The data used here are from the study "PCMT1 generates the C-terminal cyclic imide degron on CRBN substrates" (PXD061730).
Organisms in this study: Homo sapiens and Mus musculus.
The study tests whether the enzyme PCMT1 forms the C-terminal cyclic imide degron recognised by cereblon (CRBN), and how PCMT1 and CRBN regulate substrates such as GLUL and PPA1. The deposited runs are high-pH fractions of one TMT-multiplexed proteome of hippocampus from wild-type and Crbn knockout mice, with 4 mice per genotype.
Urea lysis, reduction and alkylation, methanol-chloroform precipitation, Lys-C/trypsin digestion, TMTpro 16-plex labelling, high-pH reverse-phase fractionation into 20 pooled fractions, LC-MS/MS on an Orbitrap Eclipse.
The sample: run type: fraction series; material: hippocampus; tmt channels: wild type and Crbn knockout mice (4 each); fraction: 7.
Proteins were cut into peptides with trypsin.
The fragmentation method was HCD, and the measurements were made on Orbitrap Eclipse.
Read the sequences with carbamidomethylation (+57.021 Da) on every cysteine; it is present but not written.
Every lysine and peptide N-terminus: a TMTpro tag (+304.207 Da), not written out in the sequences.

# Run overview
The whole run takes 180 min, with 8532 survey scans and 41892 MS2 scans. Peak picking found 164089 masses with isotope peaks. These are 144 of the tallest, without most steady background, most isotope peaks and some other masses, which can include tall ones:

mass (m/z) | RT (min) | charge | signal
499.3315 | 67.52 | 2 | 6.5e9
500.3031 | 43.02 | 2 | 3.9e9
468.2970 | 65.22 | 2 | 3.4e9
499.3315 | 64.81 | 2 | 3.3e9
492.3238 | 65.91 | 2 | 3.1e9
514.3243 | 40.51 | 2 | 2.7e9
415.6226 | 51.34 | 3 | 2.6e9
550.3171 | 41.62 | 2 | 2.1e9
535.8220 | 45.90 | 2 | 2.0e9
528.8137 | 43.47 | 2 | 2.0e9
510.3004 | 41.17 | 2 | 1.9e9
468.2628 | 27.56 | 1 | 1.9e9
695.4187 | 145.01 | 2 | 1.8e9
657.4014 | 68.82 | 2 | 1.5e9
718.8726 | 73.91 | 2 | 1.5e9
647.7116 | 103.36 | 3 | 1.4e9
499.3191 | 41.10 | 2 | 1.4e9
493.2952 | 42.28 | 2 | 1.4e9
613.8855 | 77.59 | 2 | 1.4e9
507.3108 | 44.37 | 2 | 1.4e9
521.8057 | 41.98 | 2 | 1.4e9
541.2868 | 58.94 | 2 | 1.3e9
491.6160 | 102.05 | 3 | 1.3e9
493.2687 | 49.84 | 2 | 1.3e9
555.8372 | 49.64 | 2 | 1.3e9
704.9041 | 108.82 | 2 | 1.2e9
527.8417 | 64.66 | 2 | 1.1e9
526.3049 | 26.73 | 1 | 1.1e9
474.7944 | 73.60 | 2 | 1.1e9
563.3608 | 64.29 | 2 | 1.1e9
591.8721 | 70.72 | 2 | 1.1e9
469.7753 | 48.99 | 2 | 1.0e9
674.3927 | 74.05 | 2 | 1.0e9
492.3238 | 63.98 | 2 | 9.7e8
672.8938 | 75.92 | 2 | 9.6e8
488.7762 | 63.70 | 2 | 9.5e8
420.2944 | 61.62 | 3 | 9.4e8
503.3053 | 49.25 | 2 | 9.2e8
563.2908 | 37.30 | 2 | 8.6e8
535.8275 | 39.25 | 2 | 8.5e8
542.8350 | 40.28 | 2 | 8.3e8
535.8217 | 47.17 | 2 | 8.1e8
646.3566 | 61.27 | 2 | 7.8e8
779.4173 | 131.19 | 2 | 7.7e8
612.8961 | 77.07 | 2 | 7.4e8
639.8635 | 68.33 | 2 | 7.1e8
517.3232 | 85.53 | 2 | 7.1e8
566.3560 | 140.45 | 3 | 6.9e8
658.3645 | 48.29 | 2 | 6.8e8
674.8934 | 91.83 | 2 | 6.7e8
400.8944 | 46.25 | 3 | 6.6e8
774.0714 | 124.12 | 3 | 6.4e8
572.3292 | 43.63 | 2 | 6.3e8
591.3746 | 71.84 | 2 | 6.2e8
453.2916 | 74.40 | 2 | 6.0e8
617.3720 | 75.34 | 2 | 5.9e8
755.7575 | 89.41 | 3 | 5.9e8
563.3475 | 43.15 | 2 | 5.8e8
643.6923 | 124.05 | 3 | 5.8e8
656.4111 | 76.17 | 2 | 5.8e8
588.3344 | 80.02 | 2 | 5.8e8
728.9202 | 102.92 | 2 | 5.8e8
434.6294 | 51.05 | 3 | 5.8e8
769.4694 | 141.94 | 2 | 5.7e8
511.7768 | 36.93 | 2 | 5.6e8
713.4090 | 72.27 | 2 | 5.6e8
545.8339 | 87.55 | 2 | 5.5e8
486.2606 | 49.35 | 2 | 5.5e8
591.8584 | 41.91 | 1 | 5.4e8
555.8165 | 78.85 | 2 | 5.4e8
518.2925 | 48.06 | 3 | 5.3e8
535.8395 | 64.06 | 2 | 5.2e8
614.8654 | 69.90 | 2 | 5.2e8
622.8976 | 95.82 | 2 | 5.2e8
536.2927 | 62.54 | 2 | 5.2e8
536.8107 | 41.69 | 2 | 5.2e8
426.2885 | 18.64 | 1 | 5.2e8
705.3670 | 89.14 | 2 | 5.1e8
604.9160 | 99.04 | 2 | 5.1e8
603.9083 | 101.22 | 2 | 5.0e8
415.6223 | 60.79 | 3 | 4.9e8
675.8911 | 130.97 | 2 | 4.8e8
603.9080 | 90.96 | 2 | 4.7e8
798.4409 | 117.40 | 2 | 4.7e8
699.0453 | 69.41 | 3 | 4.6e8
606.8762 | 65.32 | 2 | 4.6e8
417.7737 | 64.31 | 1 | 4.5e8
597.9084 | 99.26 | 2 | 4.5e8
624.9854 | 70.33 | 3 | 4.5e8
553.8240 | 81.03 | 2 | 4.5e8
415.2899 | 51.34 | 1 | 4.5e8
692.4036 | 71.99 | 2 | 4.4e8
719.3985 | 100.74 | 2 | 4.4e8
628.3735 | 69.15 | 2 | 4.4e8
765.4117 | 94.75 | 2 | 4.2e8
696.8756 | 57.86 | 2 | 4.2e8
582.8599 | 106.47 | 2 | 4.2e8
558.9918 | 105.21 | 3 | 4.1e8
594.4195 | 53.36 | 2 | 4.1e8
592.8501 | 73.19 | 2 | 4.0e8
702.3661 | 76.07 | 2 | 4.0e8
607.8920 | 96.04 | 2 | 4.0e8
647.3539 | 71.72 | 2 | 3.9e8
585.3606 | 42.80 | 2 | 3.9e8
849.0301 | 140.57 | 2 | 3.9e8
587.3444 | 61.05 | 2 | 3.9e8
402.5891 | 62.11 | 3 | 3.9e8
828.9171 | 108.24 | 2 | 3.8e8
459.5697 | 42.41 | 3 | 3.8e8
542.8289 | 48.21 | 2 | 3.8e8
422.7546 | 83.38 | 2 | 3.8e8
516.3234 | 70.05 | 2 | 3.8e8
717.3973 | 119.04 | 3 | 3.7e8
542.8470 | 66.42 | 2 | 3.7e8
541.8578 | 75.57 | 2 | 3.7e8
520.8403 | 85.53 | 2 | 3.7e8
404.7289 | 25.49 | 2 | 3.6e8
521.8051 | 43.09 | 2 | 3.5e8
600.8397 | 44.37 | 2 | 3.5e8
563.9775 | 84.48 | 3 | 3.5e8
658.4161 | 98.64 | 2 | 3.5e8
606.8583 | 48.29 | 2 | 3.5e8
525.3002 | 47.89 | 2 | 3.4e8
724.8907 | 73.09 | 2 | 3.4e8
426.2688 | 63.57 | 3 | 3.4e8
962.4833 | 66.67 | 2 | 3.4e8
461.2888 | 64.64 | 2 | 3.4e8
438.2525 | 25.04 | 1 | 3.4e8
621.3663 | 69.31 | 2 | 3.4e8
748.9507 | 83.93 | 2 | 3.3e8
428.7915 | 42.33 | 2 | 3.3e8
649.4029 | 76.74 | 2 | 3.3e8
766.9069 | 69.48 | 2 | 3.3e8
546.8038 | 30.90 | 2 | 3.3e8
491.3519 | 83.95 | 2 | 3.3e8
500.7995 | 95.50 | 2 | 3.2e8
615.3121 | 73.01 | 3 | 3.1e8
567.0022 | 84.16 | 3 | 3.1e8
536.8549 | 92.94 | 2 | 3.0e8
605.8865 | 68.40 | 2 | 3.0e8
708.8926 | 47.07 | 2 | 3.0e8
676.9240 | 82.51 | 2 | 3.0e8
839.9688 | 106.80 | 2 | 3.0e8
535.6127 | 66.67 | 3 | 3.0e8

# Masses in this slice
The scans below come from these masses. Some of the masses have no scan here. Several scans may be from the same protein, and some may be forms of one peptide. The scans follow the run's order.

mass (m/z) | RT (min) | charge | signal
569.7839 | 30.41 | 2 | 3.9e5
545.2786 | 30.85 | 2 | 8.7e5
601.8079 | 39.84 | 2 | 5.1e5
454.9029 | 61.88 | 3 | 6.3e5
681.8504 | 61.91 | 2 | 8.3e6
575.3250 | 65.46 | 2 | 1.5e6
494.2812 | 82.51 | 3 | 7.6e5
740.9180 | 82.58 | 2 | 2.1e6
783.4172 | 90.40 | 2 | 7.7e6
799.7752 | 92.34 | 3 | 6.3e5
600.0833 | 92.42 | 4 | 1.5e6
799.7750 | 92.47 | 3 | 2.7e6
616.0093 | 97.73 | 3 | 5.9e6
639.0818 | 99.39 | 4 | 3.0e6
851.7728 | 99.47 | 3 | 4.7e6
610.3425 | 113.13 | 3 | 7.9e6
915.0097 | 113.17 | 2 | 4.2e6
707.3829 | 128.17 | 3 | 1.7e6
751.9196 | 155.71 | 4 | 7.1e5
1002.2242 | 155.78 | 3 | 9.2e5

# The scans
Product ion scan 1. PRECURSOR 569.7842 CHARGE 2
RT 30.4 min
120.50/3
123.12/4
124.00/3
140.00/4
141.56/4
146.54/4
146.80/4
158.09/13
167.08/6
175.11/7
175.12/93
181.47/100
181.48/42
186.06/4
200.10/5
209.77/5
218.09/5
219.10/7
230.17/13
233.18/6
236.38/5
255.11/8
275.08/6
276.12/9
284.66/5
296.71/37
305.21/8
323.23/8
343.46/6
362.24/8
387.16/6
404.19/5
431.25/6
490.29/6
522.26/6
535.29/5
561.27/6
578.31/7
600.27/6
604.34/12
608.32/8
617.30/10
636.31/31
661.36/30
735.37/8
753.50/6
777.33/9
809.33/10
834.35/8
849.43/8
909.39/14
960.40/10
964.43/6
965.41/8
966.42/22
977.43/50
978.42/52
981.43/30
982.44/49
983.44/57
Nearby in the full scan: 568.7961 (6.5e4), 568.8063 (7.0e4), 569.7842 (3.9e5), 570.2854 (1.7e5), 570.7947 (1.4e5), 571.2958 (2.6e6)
Peak assignments:
ion	m/z
y1	175.12
y3	404.19
y5	617.30
y6	777.33
b1	362.24
b2	522.26
b3	636.31
b4	735.37
b5	849.43
b6	964.43
y1-NH3	158.09
y3-NH3	387.16
y5-NH3	600.27
a3	608.32
p-NH3++	561.27
whole tag	305.21
Top candidate: GCNVNDR - confident
Protein: CAP-Gly domain-containing linker protein 4 (Clip4, Q8CI96)

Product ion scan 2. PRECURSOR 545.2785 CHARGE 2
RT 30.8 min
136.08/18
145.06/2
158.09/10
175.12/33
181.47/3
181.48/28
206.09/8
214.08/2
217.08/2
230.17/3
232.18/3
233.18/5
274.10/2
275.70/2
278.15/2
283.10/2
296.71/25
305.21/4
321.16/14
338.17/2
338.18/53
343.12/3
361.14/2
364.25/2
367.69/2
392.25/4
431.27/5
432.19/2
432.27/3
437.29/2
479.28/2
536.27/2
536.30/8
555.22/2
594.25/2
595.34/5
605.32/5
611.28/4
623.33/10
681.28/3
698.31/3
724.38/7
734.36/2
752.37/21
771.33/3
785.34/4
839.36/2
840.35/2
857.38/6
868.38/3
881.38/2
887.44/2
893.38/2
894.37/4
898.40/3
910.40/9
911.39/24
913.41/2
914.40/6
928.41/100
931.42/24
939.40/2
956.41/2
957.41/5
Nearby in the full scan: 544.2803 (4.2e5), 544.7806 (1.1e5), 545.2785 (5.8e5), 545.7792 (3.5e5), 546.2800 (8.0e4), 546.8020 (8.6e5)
Peak assignments:
ion	m/z
y1	175.12
y2	338.18
y5	611.28
y6	698.31
b1	392.25
b2	479.28
b3	536.30
b4	623.33
b5	752.37
y1-NH3	158.09
y2-NH3	321.16
y5-NH3	594.25
y6-NH3	681.28
b4-H2O	605.32
b5-H2O	734.36
a1	364.25
a4	595.34
a5	724.38
p-H2O++	536.27
internal GSE	274.10
internal SGSE	361.14
imm. Y	136.08
whole tag	305.21
Top candidate: SSGSEYR - confident
Protein: Isoform 2 of Rho guanine nucleotide exchange factor 33 (ARHGEF33, A8MVX0-2, Homo sapiens) (or a close relative)

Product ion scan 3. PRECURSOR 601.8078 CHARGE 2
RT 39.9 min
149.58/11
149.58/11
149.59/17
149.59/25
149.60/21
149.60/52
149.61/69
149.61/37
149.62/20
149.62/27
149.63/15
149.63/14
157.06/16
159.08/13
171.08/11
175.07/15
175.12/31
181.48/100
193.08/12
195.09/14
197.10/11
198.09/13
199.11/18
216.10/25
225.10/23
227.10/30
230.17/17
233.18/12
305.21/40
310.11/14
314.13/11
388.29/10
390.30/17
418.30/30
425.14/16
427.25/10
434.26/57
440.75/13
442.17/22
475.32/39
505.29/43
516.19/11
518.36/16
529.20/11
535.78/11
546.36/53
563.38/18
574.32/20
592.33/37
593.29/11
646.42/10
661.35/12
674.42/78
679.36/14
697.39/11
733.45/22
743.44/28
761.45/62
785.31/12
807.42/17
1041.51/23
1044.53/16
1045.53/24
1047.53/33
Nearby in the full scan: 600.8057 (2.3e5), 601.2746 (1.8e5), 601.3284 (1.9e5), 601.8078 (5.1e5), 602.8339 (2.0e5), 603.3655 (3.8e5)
Peak assignments:
ion	m/z
y4	442.17
y5	529.20
y8	785.31
b1	418.30
b2	475.32
b3	546.36
b4	674.42
b5	761.45
b8++	535.78
y4-NH3	425.14
b5-H2O	743.44
b6-H2O++	440.75
a1	390.30
a3	518.36
a4	646.42
a5	733.45
p-NH3++	593.29
internal HGD	310.11
whole tag	305.21
Top candidate: IGAQSHGDN - likely
Protein: Phosphatidylinositol-3-phosphate phosphatase MTMR1 (Mtmr1, Q9Z2C4), if the peptide is right

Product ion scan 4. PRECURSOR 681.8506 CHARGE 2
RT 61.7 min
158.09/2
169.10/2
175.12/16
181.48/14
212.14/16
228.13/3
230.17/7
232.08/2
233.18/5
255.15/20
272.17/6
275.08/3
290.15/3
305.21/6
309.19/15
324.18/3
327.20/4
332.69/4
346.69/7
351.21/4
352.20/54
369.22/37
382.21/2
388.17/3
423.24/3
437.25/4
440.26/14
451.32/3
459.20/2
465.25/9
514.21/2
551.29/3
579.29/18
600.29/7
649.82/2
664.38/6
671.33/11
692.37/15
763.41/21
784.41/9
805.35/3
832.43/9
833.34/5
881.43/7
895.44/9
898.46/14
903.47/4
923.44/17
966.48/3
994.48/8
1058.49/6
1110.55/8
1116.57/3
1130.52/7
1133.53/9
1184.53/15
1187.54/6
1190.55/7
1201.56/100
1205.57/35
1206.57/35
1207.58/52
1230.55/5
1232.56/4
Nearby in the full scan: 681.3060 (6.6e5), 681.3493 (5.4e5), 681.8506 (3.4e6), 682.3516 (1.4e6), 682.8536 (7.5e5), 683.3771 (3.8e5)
Peak assignments:
ion	m/z
y1	175.12
y2	272.17
y3	369.22
y4	440.26
y5	600.29
y6	671.33
y7	784.41
y8	898.46
b1	465.25
b2	579.29
b3	692.37
b4	763.41
b5	923.44
b6	994.48
y1-NH3	158.09
y2-NH3	255.15
y3-H2O	351.21
y3-NH3	352.20
y4-NH3	423.24
y8-NH3	881.43
a1	437.25
a2	551.29
a3	664.38
a5	895.44
a6	966.48
internal AP	169.10
internal NL	228.13
internal AC	232.08
internal NLAC	459.20
whole tag	305.21
Top candidate: CNLACAPPR - confident
Protein: Large proline-rich protein BAG6 (Bag6, Q9Z1R2)

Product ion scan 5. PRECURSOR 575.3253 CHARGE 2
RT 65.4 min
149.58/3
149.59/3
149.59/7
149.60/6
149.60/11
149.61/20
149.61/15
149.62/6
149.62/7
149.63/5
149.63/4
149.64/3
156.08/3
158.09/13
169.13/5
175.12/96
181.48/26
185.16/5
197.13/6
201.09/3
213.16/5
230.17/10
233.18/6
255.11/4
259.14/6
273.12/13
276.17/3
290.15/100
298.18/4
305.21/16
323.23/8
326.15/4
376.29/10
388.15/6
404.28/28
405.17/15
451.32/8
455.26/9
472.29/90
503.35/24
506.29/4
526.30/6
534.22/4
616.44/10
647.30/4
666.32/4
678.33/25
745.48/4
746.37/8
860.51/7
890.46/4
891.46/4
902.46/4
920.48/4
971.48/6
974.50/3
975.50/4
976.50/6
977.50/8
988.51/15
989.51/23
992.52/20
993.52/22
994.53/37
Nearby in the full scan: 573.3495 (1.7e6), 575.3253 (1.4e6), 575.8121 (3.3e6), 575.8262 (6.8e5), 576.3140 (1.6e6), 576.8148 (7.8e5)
Peak assignments:
ion	m/z
y1	175.12
y2	290.15
y3	405.17
y4	534.22
y5	647.30
y6	746.37
b1	404.28
b2	503.35
b3	616.44
b4	745.48
b5	860.51
y1-NH3	158.09
y2-NH3	273.12
y3-NH3	388.15
a1	376.29
whole tag	305.21
Top candidate: VVIEDDR - confident
Protein: Calcium/calmodulin-dependent protein kinase II inhibitor 1 (Camk2n1, Q6QWF9) (or a close relative)

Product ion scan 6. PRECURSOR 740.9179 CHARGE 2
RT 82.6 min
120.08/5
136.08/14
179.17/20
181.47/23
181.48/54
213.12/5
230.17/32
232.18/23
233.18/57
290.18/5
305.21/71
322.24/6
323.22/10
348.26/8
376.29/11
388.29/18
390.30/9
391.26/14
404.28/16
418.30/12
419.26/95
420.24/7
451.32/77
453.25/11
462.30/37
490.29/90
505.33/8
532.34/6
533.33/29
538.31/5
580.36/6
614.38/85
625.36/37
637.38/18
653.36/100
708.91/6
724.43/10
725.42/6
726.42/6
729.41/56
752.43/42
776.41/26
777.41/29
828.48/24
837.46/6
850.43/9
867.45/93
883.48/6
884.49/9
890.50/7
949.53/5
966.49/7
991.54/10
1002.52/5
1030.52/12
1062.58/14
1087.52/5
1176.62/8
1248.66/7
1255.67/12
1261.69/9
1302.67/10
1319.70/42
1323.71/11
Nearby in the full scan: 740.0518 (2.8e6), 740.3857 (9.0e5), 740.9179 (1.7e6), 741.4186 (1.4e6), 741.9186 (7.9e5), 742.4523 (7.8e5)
Peak assignments:
ion	m/z
y1	451.32
y2	614.38
y3	729.41
y4	828.48
y5	991.54
y6	1062.58
b1	419.26
b2	490.29
b3	653.36
b4	752.43
b5	867.45
b6	1030.52
b5-NH3	850.43
a1	391.26
a2	462.30
a3	625.36
a4	724.43
a6	1002.52
imm. Y	136.08
whole tag	305.21
Top candidate: NAYVDYK - confident
Protein: Sperm-associated antigen 1 (Spag1, Q80ZX8)

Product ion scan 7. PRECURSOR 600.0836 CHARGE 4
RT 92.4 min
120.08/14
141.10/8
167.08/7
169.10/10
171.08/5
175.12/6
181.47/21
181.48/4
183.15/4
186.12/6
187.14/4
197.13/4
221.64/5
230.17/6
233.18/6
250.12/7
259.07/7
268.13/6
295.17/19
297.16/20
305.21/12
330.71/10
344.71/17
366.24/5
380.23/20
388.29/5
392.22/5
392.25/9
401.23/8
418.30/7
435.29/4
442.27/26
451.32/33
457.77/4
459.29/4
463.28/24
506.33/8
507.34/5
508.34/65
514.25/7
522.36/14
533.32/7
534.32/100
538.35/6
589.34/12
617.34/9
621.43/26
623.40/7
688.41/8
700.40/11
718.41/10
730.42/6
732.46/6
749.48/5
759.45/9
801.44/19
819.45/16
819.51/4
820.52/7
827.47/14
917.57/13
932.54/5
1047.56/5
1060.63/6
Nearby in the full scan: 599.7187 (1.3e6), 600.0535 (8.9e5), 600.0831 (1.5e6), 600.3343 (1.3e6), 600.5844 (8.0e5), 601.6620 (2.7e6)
Peak assignments:
ion	m/z
y1	451.32
y2	508.34
y3	621.43
y4	749.48
y5	820.52
y6	917.57
y6++	459.29
b1	392.25
b2	463.28
b3	534.32
b5	718.41
b6	819.45
b7	932.54
b8	1047.56
y4-NH3	732.46
b5-H2O	700.40
b6-H2O	801.44
a2	435.29
a3	506.33
internal AP-CO	141.10
internal AP	169.10
internal PAQ	297.16
internal PSTLD	514.25
whole tag	305.21
Top candidate: SAAPSTLDSSSTAPAQLGK - confident
Protein: Signal recognition particle receptor subunit beta (Srprb, P47758)

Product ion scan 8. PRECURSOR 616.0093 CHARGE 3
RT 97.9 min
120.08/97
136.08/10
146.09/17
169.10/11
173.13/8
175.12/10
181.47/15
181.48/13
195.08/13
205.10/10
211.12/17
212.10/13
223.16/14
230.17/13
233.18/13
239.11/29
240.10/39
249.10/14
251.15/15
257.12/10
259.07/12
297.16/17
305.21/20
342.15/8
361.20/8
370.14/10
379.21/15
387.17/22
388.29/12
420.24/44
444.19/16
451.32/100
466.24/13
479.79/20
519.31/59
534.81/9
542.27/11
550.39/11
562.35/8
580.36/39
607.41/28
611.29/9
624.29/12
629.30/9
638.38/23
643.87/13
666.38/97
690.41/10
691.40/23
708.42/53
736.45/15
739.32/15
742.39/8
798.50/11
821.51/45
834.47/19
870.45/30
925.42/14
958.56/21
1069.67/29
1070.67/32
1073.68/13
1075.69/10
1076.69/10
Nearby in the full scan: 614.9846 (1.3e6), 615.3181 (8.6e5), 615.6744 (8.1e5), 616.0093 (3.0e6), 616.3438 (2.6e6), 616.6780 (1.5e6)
Peak assignments:
ion	m/z
y1	451.32
y2	550.39
y3	607.41
y4	736.45
b1	420.24
b2	519.31
b3	666.38
b5	834.47
a3	638.38
internal PAQ	297.16
internal PAQM[Oxidation]	444.19
imm. F	120.08
whole tag	305.21
Top candidate: DVFPAQM[Oxidation]EGVK selected as M+1 - confident
Protein: Mitochondrial import receptor subunit TOM40B (Tomm40l, Q9CZR3)

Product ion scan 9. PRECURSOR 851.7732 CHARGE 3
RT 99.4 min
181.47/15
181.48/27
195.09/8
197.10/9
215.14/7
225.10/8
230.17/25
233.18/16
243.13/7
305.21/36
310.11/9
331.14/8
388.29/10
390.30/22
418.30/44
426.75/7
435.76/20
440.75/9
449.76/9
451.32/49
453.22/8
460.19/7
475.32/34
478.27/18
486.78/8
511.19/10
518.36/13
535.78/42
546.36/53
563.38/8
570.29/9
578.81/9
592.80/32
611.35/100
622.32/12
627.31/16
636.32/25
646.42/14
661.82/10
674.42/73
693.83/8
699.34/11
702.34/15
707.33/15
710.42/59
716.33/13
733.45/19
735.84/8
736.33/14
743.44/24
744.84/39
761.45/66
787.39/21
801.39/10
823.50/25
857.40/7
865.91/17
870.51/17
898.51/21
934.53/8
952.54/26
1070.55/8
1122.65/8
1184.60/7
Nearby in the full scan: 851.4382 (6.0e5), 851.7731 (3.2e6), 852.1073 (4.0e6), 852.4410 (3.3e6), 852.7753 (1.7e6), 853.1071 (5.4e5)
Peak assignments:
ion	m/z
y1	451.32
y2	611.35
y3	710.42
y4	823.50
y5	952.54
y7	1122.65
b1	418.30
b2	475.32
b3	546.36
b4	674.42
b5	761.45
b6	898.51
b6++	449.76
b7++	478.27
b8	1070.55
b8++	535.78
b9	1184.60
b9++	592.80
b10++	636.32
b11++	716.33
b12++	744.84
b13++	801.39
b14++	865.91
y5-H2O	934.53
b5-H2O	743.44
b6-H2O++	440.75
b10-H2O++	627.31
b11-H2O++	707.33
b12-H2O++	735.84
b12-NH3++	736.33
b14-NH3++	857.40
a1	390.30
a3	518.36
a4	646.42
a5	733.45
a6	870.51
internal HG	195.09
internal SH-CO	197.10
internal IE-CO	215.14
internal SH	225.10
internal IE	243.13
internal HGD	310.11
internal CGI	331.14
internal CGIE	460.19
whole tag	305.21
Top candidate: IGAQSHGDNSCGIEIVCK - confident
Protein: Phosphatidylinositol-3-phosphate phosphatase MTMR1 (Mtmr1, Q9Z2C4)

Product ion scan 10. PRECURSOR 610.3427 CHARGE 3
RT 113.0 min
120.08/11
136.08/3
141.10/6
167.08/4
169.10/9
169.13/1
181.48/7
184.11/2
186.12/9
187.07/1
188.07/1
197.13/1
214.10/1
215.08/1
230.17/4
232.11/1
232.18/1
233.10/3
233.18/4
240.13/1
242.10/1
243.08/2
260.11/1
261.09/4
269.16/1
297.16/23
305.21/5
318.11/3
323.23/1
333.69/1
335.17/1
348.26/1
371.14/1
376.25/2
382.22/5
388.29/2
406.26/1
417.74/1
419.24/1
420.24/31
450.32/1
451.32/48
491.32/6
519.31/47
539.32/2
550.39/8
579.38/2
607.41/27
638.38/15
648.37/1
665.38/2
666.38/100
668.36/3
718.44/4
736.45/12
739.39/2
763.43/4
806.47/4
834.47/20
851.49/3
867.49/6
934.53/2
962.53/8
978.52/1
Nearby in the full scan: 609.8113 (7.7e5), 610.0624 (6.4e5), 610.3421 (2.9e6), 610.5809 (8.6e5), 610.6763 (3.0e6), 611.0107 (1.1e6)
Peak assignments:
ion	m/z
y1	451.32
y2	550.39
y3	607.41
y4	736.45
y5	867.49
b1	420.24
b2	519.31
b3	666.38
b4	763.43
b5	834.47
b6	962.53
y4-H2O	718.44
y6-NH3	978.52
b3-H2O	648.37
a2	491.32
a3	638.38
a5	806.47
a6	934.53
internal PA-CO	141.10
internal PA	169.10
internal EG	187.07
internal QM-CO	232.11
internal ME-CO	233.10
internal ME-H2O	243.08
internal QM	260.11
internal ME	261.09
internal PAQ	297.16
internal MEG	318.11
imm. F	120.08
whole tag	305.21
Top candidate: DVFPAQMEGVK - confident
Protein: Mitochondrial import receptor subunit TOM40B (Tomm40l, Q9CZR3)

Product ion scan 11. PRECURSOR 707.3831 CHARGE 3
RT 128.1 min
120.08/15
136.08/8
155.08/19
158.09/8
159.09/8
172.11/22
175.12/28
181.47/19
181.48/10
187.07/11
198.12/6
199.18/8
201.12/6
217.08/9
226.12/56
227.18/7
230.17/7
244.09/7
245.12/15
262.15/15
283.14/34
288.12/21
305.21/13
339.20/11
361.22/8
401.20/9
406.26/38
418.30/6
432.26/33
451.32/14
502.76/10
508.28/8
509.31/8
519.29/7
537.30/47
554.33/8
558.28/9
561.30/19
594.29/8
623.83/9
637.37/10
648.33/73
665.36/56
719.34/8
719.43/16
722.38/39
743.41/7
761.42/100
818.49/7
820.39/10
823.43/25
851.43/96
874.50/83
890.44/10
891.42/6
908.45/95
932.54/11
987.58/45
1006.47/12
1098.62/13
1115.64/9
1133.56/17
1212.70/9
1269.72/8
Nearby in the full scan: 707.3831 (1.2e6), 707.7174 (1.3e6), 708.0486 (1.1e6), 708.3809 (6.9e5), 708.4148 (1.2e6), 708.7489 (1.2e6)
Peak assignments:
ion	m/z
y1	175.12
y2	262.15
y3	361.22
y4	432.26
y5	561.30
y6	648.33
y7	761.42
y8	874.50
y9	987.58
y10	1115.64
y11	1212.70
y12	1269.72
b1	406.26
b2	537.30
b3	665.36
b4	722.38
b5	851.43
b6	908.45
b8	1133.56
y1-NH3	158.09
y2-NH3	245.12
y3-H2O++	172.11
y7-H2O	743.41
y10-NH3	1098.62
b2-H2O	519.29
b6-H2O	890.44
b6-NH3	891.42
a2	509.31
a3	637.37
a5	823.43
internal GP	155.08
internal GE	187.07
internal PQ-CO	198.12
internal LL-CO	199.18
internal LS	201.12
internal SE	217.08
internal PQ	226.12
internal LL	227.18
internal GEG	244.09
internal GPQ	283.14
internal SEA	288.12
internal PQL	339.20
internal LSEA	401.20
whole tag	305.21
Top candidate: TMQGEGPQLLLSEAVSR - confident
Protein: Large proline-rich protein BAG6 (Bag6, Q9Z1R2)

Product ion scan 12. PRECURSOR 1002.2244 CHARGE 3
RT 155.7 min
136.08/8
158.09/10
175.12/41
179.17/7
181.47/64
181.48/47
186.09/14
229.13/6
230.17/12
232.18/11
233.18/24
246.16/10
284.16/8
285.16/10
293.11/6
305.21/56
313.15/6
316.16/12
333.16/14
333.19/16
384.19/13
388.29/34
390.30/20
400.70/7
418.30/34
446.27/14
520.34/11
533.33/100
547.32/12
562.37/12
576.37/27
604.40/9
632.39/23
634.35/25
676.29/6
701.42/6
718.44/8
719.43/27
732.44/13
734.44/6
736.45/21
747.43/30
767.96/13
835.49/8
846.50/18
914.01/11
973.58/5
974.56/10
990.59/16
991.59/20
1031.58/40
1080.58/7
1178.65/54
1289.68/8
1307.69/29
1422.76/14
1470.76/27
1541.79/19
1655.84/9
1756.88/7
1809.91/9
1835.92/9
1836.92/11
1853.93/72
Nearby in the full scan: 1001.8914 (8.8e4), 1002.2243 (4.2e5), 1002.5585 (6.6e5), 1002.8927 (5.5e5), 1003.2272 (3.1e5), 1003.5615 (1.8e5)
Peak assignments:
ion	m/z
y1	175.12
y2	246.16
y3	333.19
y4	446.27
y5	547.32
y6	634.35
y7	747.43
y8	846.50
y9	974.56
y10	1031.58
y11	1178.65
y12	1307.69
y13	1470.76
y14	1541.79
y15	1655.84
y16	1756.88
y17	1853.93
b1	418.30
b2	533.33
b3	632.39
b4	719.43
b5++	576.37
b8++	732.44
b9++	767.96
b11++	914.01
y1-NH3	158.09
y2-NH3	229.13
y3-NH3	316.16
y12-H2O	1289.68
y17-H2O	1835.92
y17-NH3	1836.92
b4-H2O	701.42
a1	390.30
a3	604.40
internal NA	186.09
internal GQV	285.16
internal YE	293.11
internal PTN	313.15
internal FGQ	333.16
internal PTNA	384.19
internal SK	520.34
internal PTNAYE	676.29
internal SKPT	718.44
internal DVSK	734.44
imm. Y	136.08
whole tag	305.21
Top candidate: LDVSKPTNAYEFGQVLSTISAR - confident
Protein: Sperm-associated antigen 1 (Spag1, Q80ZX8)

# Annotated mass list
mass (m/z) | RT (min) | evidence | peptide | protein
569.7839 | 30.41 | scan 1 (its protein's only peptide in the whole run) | GCNVNDR | Clip4 (rests on one peptide)
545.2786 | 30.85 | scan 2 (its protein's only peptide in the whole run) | SSGSEYR | ARHGEF33 (or a close relative) (rests on one peptide)
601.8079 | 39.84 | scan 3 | IGAQSHGDN (uncertain) | Mtmr1, if the peptide is right
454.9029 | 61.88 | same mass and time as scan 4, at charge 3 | CNLACAPPR | Bag6
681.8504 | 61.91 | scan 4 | CNLACAPPR | Bag6
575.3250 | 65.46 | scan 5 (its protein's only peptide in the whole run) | VVIEDDR | Camk2n1 (or a close relative) (rests on one peptide)
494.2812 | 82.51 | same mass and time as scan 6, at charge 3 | NAYVDYK | Spag1
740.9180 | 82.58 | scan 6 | NAYVDYK | Spag1
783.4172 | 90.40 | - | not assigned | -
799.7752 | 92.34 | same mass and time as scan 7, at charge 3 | SAAPSTLDSSSTAPAQLGK | Srprb
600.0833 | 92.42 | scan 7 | SAAPSTLDSSSTAPAQLGK | Srprb
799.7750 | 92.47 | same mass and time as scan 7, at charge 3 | SAAPSTLDSSSTAPAQLGK | Srprb
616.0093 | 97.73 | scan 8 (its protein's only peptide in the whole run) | DVFPAQM[Oxidation]EGVK selected as M+1 | Tomm40l (rests on one peptide)
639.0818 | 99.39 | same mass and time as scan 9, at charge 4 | IGAQSHGDNSCGIEIVCK | Mtmr1
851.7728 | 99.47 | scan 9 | IGAQSHGDNSCGIEIVCK | Mtmr1
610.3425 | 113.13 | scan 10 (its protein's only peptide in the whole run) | DVFPAQMEGVK | Tomm40l (rests on one peptide)
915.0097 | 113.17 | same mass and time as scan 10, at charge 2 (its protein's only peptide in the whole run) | DVFPAQMEGVK | Tomm40l (rests on one peptide)
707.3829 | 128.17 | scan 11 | TMQGEGPQLLLSEAVSR | Bag6
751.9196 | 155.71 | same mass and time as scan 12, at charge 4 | LDVSKPTNAYEFGQVLSTISAR | Spag1
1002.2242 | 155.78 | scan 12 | LDVSKPTNAYEFGQVLSTISAR | Spag1

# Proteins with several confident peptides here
- Scans 4 and 11: 2 peptides of Large proline-rich protein BAG6 (Bag6, Q9Z1R2). These scans cover residues 346-354 and 1075-1091 of its 1154 residues.
- Scans 6 and 12: 2 peptides of Sperm-associated antigen 1 (Spag1, Q80ZX8). These scans cover residues 524-530 and 773-794 of its 901 residues.